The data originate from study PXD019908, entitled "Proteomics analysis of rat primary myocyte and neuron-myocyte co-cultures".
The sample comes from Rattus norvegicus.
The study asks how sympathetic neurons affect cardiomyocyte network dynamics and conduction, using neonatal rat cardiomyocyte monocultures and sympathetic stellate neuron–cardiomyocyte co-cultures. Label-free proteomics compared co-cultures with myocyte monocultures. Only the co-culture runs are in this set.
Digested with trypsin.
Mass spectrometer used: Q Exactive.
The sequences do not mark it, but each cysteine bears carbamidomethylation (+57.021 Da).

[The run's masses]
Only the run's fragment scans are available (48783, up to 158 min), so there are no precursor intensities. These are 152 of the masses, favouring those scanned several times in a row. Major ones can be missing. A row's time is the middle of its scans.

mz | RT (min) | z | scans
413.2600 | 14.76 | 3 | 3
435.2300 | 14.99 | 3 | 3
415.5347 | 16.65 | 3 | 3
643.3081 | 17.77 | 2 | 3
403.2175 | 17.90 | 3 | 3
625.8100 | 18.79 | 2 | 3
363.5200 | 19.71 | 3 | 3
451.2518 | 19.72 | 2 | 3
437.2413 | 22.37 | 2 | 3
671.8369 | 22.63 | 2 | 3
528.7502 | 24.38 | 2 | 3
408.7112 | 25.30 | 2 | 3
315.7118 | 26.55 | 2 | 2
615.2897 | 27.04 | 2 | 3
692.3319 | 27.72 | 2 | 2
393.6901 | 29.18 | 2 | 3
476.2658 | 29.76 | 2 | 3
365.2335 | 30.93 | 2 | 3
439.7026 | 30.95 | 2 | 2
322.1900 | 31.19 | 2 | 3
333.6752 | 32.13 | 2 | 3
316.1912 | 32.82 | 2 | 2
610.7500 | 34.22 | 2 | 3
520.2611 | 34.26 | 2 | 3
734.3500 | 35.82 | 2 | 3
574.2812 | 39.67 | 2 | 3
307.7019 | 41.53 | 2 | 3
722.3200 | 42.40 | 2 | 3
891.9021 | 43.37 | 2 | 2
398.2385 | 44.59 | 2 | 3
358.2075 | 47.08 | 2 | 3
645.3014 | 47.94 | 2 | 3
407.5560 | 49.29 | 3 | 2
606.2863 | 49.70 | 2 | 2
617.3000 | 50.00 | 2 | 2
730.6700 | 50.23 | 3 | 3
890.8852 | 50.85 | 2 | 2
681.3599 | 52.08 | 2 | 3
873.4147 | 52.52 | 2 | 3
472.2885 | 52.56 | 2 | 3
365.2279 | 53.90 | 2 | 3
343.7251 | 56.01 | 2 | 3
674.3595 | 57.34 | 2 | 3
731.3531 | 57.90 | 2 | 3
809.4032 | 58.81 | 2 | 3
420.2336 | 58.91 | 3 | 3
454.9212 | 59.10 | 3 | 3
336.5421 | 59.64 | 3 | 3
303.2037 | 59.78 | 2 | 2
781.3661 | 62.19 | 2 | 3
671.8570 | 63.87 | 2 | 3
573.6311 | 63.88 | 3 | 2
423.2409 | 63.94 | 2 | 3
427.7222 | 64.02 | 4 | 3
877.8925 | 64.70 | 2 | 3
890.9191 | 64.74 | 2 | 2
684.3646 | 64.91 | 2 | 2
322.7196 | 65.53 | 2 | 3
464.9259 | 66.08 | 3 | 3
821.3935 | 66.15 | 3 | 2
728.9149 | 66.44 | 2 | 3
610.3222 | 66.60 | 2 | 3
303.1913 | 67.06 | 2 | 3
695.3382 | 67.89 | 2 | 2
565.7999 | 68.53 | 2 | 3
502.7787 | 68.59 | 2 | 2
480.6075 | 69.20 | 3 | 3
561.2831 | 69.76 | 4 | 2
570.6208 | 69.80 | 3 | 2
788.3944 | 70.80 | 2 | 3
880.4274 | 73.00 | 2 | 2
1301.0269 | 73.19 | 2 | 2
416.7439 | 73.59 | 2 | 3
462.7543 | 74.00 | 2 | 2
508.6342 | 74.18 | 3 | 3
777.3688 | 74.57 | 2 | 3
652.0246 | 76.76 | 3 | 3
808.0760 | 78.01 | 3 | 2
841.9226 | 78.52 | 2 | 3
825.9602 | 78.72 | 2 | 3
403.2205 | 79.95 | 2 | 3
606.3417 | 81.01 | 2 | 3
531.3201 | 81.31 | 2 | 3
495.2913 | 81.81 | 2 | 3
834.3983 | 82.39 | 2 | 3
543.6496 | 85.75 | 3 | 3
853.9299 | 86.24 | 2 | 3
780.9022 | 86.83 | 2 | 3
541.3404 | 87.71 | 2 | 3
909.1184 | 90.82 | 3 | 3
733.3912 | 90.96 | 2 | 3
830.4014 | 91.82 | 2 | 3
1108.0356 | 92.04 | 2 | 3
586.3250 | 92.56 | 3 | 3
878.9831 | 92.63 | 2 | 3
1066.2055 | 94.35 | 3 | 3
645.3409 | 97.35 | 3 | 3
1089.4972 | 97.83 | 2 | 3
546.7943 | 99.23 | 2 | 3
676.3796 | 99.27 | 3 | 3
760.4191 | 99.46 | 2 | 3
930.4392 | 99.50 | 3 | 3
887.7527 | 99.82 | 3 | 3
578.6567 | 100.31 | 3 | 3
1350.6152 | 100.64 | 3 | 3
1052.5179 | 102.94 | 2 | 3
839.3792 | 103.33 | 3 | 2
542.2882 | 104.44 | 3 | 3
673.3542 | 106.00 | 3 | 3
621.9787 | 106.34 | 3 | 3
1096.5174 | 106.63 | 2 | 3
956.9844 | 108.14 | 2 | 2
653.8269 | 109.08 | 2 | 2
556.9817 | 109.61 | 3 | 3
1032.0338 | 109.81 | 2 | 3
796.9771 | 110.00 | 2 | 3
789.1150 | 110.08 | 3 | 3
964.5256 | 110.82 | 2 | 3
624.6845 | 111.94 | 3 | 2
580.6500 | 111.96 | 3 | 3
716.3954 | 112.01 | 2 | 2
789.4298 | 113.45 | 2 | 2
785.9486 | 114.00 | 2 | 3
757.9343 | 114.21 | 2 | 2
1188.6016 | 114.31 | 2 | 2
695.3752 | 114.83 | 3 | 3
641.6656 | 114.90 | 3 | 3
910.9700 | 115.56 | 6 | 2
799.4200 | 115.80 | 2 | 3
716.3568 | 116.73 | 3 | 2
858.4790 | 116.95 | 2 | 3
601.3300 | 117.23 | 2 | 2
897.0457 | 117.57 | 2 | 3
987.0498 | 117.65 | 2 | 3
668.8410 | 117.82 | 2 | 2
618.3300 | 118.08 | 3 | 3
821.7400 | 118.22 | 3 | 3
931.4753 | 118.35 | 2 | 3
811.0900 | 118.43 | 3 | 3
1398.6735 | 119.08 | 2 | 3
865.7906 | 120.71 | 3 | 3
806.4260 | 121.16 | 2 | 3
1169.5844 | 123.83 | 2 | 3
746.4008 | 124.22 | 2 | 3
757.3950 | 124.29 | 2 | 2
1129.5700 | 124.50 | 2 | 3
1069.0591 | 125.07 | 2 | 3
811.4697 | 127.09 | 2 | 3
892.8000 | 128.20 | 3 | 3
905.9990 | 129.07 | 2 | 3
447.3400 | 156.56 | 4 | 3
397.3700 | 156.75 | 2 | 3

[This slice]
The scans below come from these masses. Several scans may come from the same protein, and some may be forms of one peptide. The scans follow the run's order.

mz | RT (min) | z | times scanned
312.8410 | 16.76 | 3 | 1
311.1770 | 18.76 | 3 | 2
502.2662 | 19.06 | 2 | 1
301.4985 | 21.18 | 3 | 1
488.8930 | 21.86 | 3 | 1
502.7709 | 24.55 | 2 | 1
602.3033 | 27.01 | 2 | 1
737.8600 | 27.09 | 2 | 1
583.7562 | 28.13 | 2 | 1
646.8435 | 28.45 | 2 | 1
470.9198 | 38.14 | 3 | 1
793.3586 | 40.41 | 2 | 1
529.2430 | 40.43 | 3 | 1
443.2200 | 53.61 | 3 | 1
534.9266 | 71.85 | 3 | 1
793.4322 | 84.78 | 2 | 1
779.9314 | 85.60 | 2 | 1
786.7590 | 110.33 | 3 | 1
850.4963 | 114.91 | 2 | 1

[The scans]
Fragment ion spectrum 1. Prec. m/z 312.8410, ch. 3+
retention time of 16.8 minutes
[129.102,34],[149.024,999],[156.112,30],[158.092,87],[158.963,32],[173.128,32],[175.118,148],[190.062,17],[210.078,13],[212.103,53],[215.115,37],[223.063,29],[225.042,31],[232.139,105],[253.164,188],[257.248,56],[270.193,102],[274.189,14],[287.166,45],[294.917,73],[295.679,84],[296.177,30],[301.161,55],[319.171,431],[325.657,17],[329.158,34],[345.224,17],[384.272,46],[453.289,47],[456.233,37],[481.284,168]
Ranked matches:
#1 LRPNHSGR, firm, 99%
Interpreted peaks: y1-NH3 = 158.092 | y1 = 175.118 | internal PN = 212.103 | y2-NH3 = 215.115 | y2 = 232.139 | b2-NH3 = 253.164 | b2 = 270.193 | y3-H2O = 301.161 | y3 = 319.171 | y6-NH3++ = 325.657 | a4 = 453.289 | y4 = 456.233 | b4 = 481.284

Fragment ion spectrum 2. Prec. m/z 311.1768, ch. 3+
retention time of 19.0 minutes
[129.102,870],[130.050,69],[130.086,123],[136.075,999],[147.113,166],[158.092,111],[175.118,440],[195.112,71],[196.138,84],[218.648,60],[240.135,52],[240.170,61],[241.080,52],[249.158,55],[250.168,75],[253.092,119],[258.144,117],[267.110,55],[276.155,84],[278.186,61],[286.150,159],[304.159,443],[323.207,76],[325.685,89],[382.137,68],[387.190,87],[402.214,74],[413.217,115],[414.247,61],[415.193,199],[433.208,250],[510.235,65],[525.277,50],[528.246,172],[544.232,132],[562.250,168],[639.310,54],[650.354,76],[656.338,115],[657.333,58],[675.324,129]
Ranked matches:
#1 KKIEEER, fair, 75%
#2 KKLEEER, speculative, 25%
The I/L forms fit the peaks equally well.
Interpreted peaks, taking the likeliest candidate: b2++ = 129.102 | y1-NH3 = 158.092 | y1 = 175.118 | b2-NH3 = 240.170 | b4++ = 250.168 | y2-H2O = 286.150 | y2 = 304.159 | y6++ = 402.214 | y3-H2O = 415.193 | y3 = 433.208 | y4-H2O = 544.232 | y4 = 562.250 | y5-H2O = 657.333 | y5 = 675.324

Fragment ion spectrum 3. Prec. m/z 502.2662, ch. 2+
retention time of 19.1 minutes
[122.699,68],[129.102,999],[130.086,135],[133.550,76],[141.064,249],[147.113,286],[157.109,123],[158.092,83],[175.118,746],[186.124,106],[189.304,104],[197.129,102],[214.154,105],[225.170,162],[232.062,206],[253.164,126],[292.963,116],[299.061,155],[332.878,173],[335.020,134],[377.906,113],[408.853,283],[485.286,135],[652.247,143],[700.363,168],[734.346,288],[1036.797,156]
Ranked matches:
#1 RLSQSQER, fair, 80%
Interpreted peaks: y1-H2O = 157.109 | y1-NH3 = 158.092 | y1 = 175.118 | b2-NH3 = 253.164 | b4 = 485.286 | b6 = 700.363 | y6 = 734.346

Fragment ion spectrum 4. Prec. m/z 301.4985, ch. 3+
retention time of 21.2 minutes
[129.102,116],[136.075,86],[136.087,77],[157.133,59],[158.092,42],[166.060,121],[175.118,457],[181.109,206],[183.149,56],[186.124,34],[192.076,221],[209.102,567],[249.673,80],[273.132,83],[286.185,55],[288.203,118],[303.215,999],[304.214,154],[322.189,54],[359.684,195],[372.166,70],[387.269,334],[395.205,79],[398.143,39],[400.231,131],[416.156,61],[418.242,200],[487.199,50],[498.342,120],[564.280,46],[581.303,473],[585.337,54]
Ranked matches:
#1 HAYDKLR, firm, 98%
Interpreted peaks: immonium Y = 136.075 | y1-NH3 = 158.092 | y1 = 175.118 | a2 = 181.109 | b2 = 209.102 | y2 = 288.203 | b3 = 372.166 | b4 = 487.199

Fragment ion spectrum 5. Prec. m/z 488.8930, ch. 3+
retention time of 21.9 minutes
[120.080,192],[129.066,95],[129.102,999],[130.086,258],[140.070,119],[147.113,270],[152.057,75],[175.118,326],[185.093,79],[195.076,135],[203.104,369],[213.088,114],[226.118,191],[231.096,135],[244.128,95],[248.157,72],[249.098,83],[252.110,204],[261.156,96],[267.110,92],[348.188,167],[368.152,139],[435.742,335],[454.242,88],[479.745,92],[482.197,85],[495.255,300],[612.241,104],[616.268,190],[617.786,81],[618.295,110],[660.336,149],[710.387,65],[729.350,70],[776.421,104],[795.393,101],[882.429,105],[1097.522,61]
Ranked matches:
#1 TEHNTSGDKFSNK, firm, 99%
Interpreted peaks: immonium F = 120.080 | y1-H2O = 129.102 | y1-NH3 = 130.086 | y1 = 147.113 | a2 = 203.104 | b2-H2O = 213.088 | b2 = 231.096 | y2-NH3 = 244.128 | internal EH-H2O = 249.098 | internal HN = 252.110 | y2 = 261.156 | internal EH = 267.110 | y3 = 348.188 | b3 = 368.152 | b4 = 482.197 | y4 = 495.255 | y11++ = 617.786 | y7 = 795.393 | y8 = 882.429 | y10 = 1097.522

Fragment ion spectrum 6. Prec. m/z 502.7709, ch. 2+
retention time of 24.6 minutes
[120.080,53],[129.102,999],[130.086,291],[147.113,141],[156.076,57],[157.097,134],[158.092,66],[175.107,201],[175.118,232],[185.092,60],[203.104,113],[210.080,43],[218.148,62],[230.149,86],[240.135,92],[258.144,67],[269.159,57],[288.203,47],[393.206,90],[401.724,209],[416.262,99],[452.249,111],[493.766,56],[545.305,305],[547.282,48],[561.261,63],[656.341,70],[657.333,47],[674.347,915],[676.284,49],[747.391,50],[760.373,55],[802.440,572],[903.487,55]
Ranked matches:
#1 TTKEEQLR, firm, 99%
Interpreted peaks: y1-NH3 = 158.092 | a2 = 175.107 | y1 = 175.118 | b2-H2O = 185.092 | b2 = 203.104 | internal TK = 230.149 | internal KE-H2O = 240.135 | internal KE = 258.144 | y2 = 288.203 | y6++ = 401.724 | y3 = 416.262 | y7++ = 452.249 | prec-H2O++ = 493.766 | y4 = 545.305 | y5-H2O = 656.341 | y5 = 674.347 | y6 = 802.440 | y7 = 903.487

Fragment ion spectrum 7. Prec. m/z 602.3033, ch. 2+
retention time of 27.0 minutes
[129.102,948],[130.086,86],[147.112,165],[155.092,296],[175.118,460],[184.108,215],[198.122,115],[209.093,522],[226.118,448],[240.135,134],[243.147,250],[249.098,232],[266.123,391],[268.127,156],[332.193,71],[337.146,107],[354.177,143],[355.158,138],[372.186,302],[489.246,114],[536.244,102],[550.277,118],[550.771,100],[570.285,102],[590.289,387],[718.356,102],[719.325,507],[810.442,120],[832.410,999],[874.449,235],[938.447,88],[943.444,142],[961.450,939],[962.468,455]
Ranked matches:
#1 NKELETAQDR, good, 90%
Interpreted peaks: y1 = 175.118 | b2-NH3 = 226.118 | b2 = 243.147 | b3-H2O = 354.177 | b3-NH3 = 355.158 | b3 = 372.186 | y4 = 489.246 | y5 = 590.289 | y6 = 719.325 | y7 = 832.410 | y8-H2O = 943.444 | y8 = 961.450

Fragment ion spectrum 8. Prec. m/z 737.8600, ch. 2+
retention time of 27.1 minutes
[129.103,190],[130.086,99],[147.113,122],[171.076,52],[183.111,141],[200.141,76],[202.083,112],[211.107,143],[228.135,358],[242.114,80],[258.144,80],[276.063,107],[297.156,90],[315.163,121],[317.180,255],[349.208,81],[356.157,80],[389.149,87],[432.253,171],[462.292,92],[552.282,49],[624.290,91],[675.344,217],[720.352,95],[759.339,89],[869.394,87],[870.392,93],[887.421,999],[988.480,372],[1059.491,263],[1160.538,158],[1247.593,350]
Ranked matches:
#1 INSTATPDQDREK, firm, 99%
Interpreted peaks: y1-H2O = 129.103 | y1-NH3 = 130.086 | y1 = 147.113 | a2 = 200.141 | internal NS = 202.083 | b2-NH3 = 211.107 | b2 = 228.135 | y2-H2O = 258.144 | b3-H2O = 297.156 | b3 = 315.163 | y3 = 432.253 | y11++ = 624.290 | y5 = 675.344 | y7-H2O = 869.394 | y7-NH3 = 870.392 | y7 = 887.421 | y8 = 988.480 | y9 = 1059.491 | y10 = 1160.538 | y11 = 1247.593

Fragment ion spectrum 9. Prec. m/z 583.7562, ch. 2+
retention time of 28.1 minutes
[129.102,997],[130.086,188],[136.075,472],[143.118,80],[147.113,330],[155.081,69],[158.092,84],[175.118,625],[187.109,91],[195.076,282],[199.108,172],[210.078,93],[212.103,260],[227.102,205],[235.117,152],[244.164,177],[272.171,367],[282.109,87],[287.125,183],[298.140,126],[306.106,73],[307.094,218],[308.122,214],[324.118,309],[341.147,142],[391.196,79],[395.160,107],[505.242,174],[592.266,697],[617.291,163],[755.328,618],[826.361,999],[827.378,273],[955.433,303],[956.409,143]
Ranked matches:
#1 NPEAYSNSER, firm, 99%
Interpreted peaks: immonium Y = 136.075 | y1-NH3 = 158.092 | y1 = 175.118 | b2-NH3 = 195.076 | internal PE-CO = 199.108 | b2 = 212.103 | internal PE = 227.102 | internal PEA = 298.140 | b3-NH3 = 324.118 | b3 = 341.147 | y3 = 391.196 | b4-NH3 = 395.160 | y4 = 505.242 | y5 = 592.266 | y6 = 755.328 | y7 = 826.361

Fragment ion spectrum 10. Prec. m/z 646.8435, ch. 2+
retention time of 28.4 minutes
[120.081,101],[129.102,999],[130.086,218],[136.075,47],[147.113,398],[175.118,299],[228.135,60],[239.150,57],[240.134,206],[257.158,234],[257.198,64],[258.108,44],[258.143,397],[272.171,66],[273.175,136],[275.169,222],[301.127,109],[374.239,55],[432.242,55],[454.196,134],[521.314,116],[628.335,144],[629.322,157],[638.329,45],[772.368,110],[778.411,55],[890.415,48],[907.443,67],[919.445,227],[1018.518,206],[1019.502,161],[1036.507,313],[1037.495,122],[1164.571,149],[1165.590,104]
Ranked matches:
#1 KKEEQEFVQK, firm, 99%
Interpreted peaks: immonium F = 120.081 | y1-H2O = 129.102 | y1-NH3 = 130.086 | y1 = 147.113 | internal VQ = 228.135 | y2-H2O = 257.158 | b2 = 257.198 | internal EQ = 258.108 | y2-NH3 = 258.143 | y2 = 275.169 | y3 = 374.239 | y4 = 521.314 | prec-NH3++ = 638.329 | b6 = 772.368 | y6 = 778.411 | y7-NH3 = 890.415 | y7 = 907.443 | b7 = 919.445 | b8 = 1018.518 | y8 = 1036.507 | y9 = 1164.571

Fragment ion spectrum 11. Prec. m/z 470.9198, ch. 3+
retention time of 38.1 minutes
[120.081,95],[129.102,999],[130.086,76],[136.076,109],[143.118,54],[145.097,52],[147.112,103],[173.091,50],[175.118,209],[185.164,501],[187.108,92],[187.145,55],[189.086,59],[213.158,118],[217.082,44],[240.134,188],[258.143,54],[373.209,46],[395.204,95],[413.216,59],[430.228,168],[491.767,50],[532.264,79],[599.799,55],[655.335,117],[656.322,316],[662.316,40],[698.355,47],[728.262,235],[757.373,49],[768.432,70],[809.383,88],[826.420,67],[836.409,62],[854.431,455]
Ranked matches:
#1 VLSEKPTPEGPEK, firm, 99%
Interpreted peaks: y1-H2O = 129.102 | y1-NH3 = 130.086 | y1 = 147.112 | a2 = 185.164 | y3++ = 187.108 | internal SE-CO = 189.086 | b2 = 213.158 | internal SE = 217.082 | y2-H2O = 258.143 | y3 = 373.209 | y4 = 430.228 | y9++ = 491.767 | y11++ = 599.799 | y6 = 656.322 | y7 = 757.373 | y8-H2O = 836.409 | y8 = 854.431

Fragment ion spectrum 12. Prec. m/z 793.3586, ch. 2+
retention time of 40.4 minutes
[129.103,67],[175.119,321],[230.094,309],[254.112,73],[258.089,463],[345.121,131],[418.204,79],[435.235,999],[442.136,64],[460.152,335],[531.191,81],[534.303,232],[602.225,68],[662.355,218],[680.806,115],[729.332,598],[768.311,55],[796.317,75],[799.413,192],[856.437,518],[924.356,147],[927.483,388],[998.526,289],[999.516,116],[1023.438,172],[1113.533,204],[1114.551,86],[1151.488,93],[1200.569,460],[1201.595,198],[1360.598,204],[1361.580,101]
Ranked matches:
#1 GAPCSDAAGHQVPYR, firm, 99%
Interpreted peaks: y1 = 175.119 | internal PC-CO = 230.094 | internal PC = 258.089 | internal PCS = 345.121 | y3-NH3 = 418.204 | y3 = 435.235 | internal PCSD = 460.152 | y4 = 534.303 | internal PCSDAA = 602.225 | y5 = 662.355 | y12++ = 680.806 | y13++ = 729.332 | y6 = 799.413 | y7 = 856.437 | b10 = 924.356 | y8 = 927.483 | y9 = 998.526 | y10 = 1113.533 | b12 = 1151.488 | y11 = 1200.569 | y12 = 1360.598

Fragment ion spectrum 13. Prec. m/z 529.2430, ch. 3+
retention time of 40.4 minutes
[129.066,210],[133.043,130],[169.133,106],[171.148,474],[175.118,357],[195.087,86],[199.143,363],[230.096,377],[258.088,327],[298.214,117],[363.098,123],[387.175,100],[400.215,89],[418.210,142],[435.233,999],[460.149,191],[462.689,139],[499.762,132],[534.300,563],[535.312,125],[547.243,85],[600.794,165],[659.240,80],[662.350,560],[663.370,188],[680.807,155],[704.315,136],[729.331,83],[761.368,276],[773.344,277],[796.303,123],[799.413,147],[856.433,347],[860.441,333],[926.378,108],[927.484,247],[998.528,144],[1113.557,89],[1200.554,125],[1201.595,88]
The same neutral mass as scan 12, in a different charge state and at about the same time. The peaks in common include scan 12's y6, y7, y8, y9, y10, y11, y12++ and y13++.
Ranked matches:
#1 GAPCSDAAGHQVPYR, firm, 99%
Interpreted peaks: b2 = 129.066 | immonium C(cam) = 133.043 | y1 = 175.118 | internal GH = 195.087 | internal PC-CO = 230.096 | internal PC = 258.088 | internal CSD = 363.098 | y6++ = 400.215 | y3-NH3 = 418.210 | y3 = 435.233 | internal PCSD = 460.149 | b10++ = 462.689 | y9++ = 499.762 | y4 = 534.300 | y11++ = 600.794 | b7 = 659.240 | y5 = 662.350 | y12++ = 680.807 | y13++ = 729.331 | y6 = 799.413 | y7 = 856.433 | y8 = 927.484 | y9 = 998.528 | y10 = 1113.557 | y11 = 1200.554

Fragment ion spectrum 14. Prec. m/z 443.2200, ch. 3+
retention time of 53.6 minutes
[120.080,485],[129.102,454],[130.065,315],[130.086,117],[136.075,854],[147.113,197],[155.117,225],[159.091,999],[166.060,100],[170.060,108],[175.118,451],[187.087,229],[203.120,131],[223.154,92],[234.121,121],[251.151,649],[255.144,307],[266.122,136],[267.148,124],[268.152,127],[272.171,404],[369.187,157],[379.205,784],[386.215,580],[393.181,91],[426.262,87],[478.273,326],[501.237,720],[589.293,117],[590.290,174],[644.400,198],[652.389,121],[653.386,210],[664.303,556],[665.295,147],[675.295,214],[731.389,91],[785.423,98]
Ranked matches:
#1 LHQVWYDNPR, firm, 99%
Interpreted peaks: immonium Y = 136.075 | immonium W = 159.091 | y1 = 175.118 | a2 = 223.154 | b2 = 251.151 | y2-NH3 = 255.144 | internal HQ = 266.122 | y2 = 272.171 | y3-NH3 = 369.187 | b3 = 379.205 | y3 = 386.215 | b4 = 478.273 | y4 = 501.237 | y5 = 664.303

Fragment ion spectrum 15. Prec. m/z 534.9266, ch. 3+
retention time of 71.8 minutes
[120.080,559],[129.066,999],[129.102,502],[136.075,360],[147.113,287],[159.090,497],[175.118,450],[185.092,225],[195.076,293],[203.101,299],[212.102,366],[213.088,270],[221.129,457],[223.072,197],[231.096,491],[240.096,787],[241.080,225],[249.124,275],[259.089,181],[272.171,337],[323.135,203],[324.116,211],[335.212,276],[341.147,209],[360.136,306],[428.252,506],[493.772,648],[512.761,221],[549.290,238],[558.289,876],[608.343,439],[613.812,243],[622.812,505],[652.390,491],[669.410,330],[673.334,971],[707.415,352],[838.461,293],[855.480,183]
Ranked matches:
#1 EQTEEMWGALRPR, firm, 99%
Interpreted peaks: internal GA = 129.066 | immonium W = 159.090 | y1 = 175.118 | internal TE-CO = 203.101 | internal TE-H2O = 213.088 | internal TE = 231.096 | b2-H2O = 240.096 | b2-NH3 = 241.080 | internal EE = 259.089 | y2 = 272.171 | y6++ = 335.212 | b3-H2O = 341.147 | internal TEE = 360.136 | y7++ = 428.252 | y8++ = 493.772 | y9-H2O++ = 549.290 | y9++ = 558.289 | y10-H2O++ = 613.812 | y10++ = 622.812 | y6-NH3 = 652.390 | y6 = 669.410 | y11++ = 673.334 | y7-NH3 = 838.461 | y7 = 855.480

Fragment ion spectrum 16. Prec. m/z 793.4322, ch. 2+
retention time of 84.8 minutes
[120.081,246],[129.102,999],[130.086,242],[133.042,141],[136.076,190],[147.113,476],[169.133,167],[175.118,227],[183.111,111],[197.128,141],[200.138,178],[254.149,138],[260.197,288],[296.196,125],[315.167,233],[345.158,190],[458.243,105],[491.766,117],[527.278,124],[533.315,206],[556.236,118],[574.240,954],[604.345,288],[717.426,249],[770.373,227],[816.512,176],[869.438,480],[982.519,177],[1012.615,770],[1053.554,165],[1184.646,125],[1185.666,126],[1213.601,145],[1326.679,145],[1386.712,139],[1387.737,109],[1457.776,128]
Ranked matches: unidentified

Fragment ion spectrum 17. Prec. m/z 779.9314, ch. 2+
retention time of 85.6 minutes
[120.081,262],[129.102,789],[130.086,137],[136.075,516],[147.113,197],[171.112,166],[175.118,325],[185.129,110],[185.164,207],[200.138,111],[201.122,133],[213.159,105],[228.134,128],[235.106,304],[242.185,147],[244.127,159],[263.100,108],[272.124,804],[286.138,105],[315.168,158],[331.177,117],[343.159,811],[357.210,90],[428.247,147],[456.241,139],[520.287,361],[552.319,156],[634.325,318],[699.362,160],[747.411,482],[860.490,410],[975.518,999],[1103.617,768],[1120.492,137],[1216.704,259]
Ranked matches:
#1 GDVALKDIINPTFR, firm, 99%
Interpreted peaks: immonium F = 120.081 | internal VA = 171.112 | y1 = 175.118 | internal AL = 185.129 | internal IN-CO = 200.138 | internal IN = 228.134 | internal LK = 242.185 | a3 = 244.127 | b3 = 272.124 | internal DVA = 286.138 | b4 = 343.159 | internal LKD = 357.210 | a5 = 428.247 | b5 = 456.241 | y4 = 520.287 | y9++ = 552.319 | y5 = 634.325 | b7 = 699.362 | y6 = 747.411 | y7 = 860.490 | y8 = 975.518 | y9 = 1103.617 | y10 = 1216.704

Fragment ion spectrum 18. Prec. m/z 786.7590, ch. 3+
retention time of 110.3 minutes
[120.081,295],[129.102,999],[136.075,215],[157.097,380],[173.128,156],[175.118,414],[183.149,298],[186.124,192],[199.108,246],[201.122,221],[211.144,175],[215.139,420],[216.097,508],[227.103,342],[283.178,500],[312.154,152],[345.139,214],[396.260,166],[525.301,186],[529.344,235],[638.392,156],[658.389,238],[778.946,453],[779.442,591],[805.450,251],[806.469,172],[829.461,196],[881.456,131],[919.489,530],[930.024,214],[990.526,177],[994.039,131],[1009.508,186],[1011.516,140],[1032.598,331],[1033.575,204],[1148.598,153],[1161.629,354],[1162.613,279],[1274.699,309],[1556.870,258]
Ranked matches:
#1 GVSQESLTPGKLEINFEQLLR, firm, 99%
Interpreted peaks: immonium F = 120.081 | a2 = 129.102 | b2 = 157.097 | internal SL-CO = 173.128 | y1 = 175.118 | internal GK = 186.124 | internal TP = 199.108 | internal SL = 201.122 | internal LT = 215.139 | internal SQ = 216.097 | internal PGK = 283.178 | internal SQE = 345.139 | internal PGKL = 396.260 | internal PGKLE = 525.301 | y4 = 529.344 | y5 = 658.389 | y13++ = 778.946 | y13++ isotope = 779.442 | y6 = 805.450 | y14++ = 829.461 | y7 = 919.489 | y17++ = 994.039 | y8 = 1032.598 | y9 = 1161.629 | y10 = 1274.699 | y13 = 1556.870

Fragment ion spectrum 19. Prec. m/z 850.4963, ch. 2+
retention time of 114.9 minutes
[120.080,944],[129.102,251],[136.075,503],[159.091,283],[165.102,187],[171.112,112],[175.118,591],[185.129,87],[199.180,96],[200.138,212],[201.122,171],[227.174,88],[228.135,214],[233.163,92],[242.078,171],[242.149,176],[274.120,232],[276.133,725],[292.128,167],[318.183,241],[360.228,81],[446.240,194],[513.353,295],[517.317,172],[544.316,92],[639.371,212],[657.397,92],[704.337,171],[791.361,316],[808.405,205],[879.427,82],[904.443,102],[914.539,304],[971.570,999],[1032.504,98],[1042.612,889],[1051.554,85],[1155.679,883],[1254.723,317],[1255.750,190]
Ranked matches:
#1 GLFQVLAGGTVLQLQR, firm, 99%
Interpreted peaks: immonium F = 120.080 | b2 = 171.112 | y1 = 175.118 | internal LA = 185.129 | internal QV-CO = 200.138 | internal TV = 201.122 | internal QV = 228.135 | internal LQ = 242.149 | internal FQ = 276.133 | b3 = 318.183 | b4 = 446.240 | y4 = 544.316 | y5 = 657.397 | y8 = 914.539 | y9 = 971.570 | y10 = 1042.612 | y11 = 1155.679

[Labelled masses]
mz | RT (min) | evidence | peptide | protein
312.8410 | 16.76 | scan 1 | LRPNHSGR | UPF0598 protein C8orf82 homolog (Q642A4)
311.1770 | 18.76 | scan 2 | KKIEEER (I or L uncertain) | Nexn (or a close relative)
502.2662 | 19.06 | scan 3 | RLSQSQER (uncertain) | Tpr, if the peptide is right
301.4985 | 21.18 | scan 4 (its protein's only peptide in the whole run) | HAYDKLR | Ift122 (rests on one peptide)
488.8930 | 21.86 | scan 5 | TEHNTSGDKFSNK | Slk
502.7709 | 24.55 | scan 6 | TTKEEQLR | Tpr
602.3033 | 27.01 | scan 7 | NKELETAQDR | Tpr
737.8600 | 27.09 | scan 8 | INSTATPDQDREK | Slk
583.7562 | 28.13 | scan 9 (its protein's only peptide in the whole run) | NPEAYSNSER | Xylb (rests on one peptide)
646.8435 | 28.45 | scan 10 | KKEEQEFVQK | Slk
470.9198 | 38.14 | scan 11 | VLSEKPTPEGPEK | Slk
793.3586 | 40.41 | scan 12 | GAPCSDAAGHQVPYR | Ctbs
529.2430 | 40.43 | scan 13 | GAPCSDAAGHQVPYR | Ctbs
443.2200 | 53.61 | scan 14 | LHQVWYDNPR | Ctbs
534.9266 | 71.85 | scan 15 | EQTEEMWGALRPR | Ctbs
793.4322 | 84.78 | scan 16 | unknown | -
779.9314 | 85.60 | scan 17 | GDVALKDIINPTFR | Ctbs
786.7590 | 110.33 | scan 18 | GVSQESLTPGKLEINFEQLLR | a variant or close relative of Nexn
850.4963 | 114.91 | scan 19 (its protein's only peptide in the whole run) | GLFQVLAGGTVLQLQR | C1qa (rests on one peptide)

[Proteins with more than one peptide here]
- Scans 2 and 18: 2 peptides of Nexilin (Nexn, Q9Z2J4) or of its close relatives.
- Scans 5, 8, 10 and 11: 4 peptides of STE20-like serine/threonine-protein kinase (Slk, O08815). These scans cover residues 367-392, 925-934 and 1060-1072 of its 1206 residues.
- Scans 6 and 7: 2 peptides of Nucleoprotein TPR (Tpr, F1MA98). These scans cover residues 96-105 and 1535-1542 of its 2360 residues. Scan 3 may belong here too.
- Scans 12, 13, 14, 15 and 17: 4 peptides of Di-N-acetylchitobiase (Ctbs, Q01460). These scans cover residues 91-104, 263-277, 310-319 and 354-366 of its 367 residues.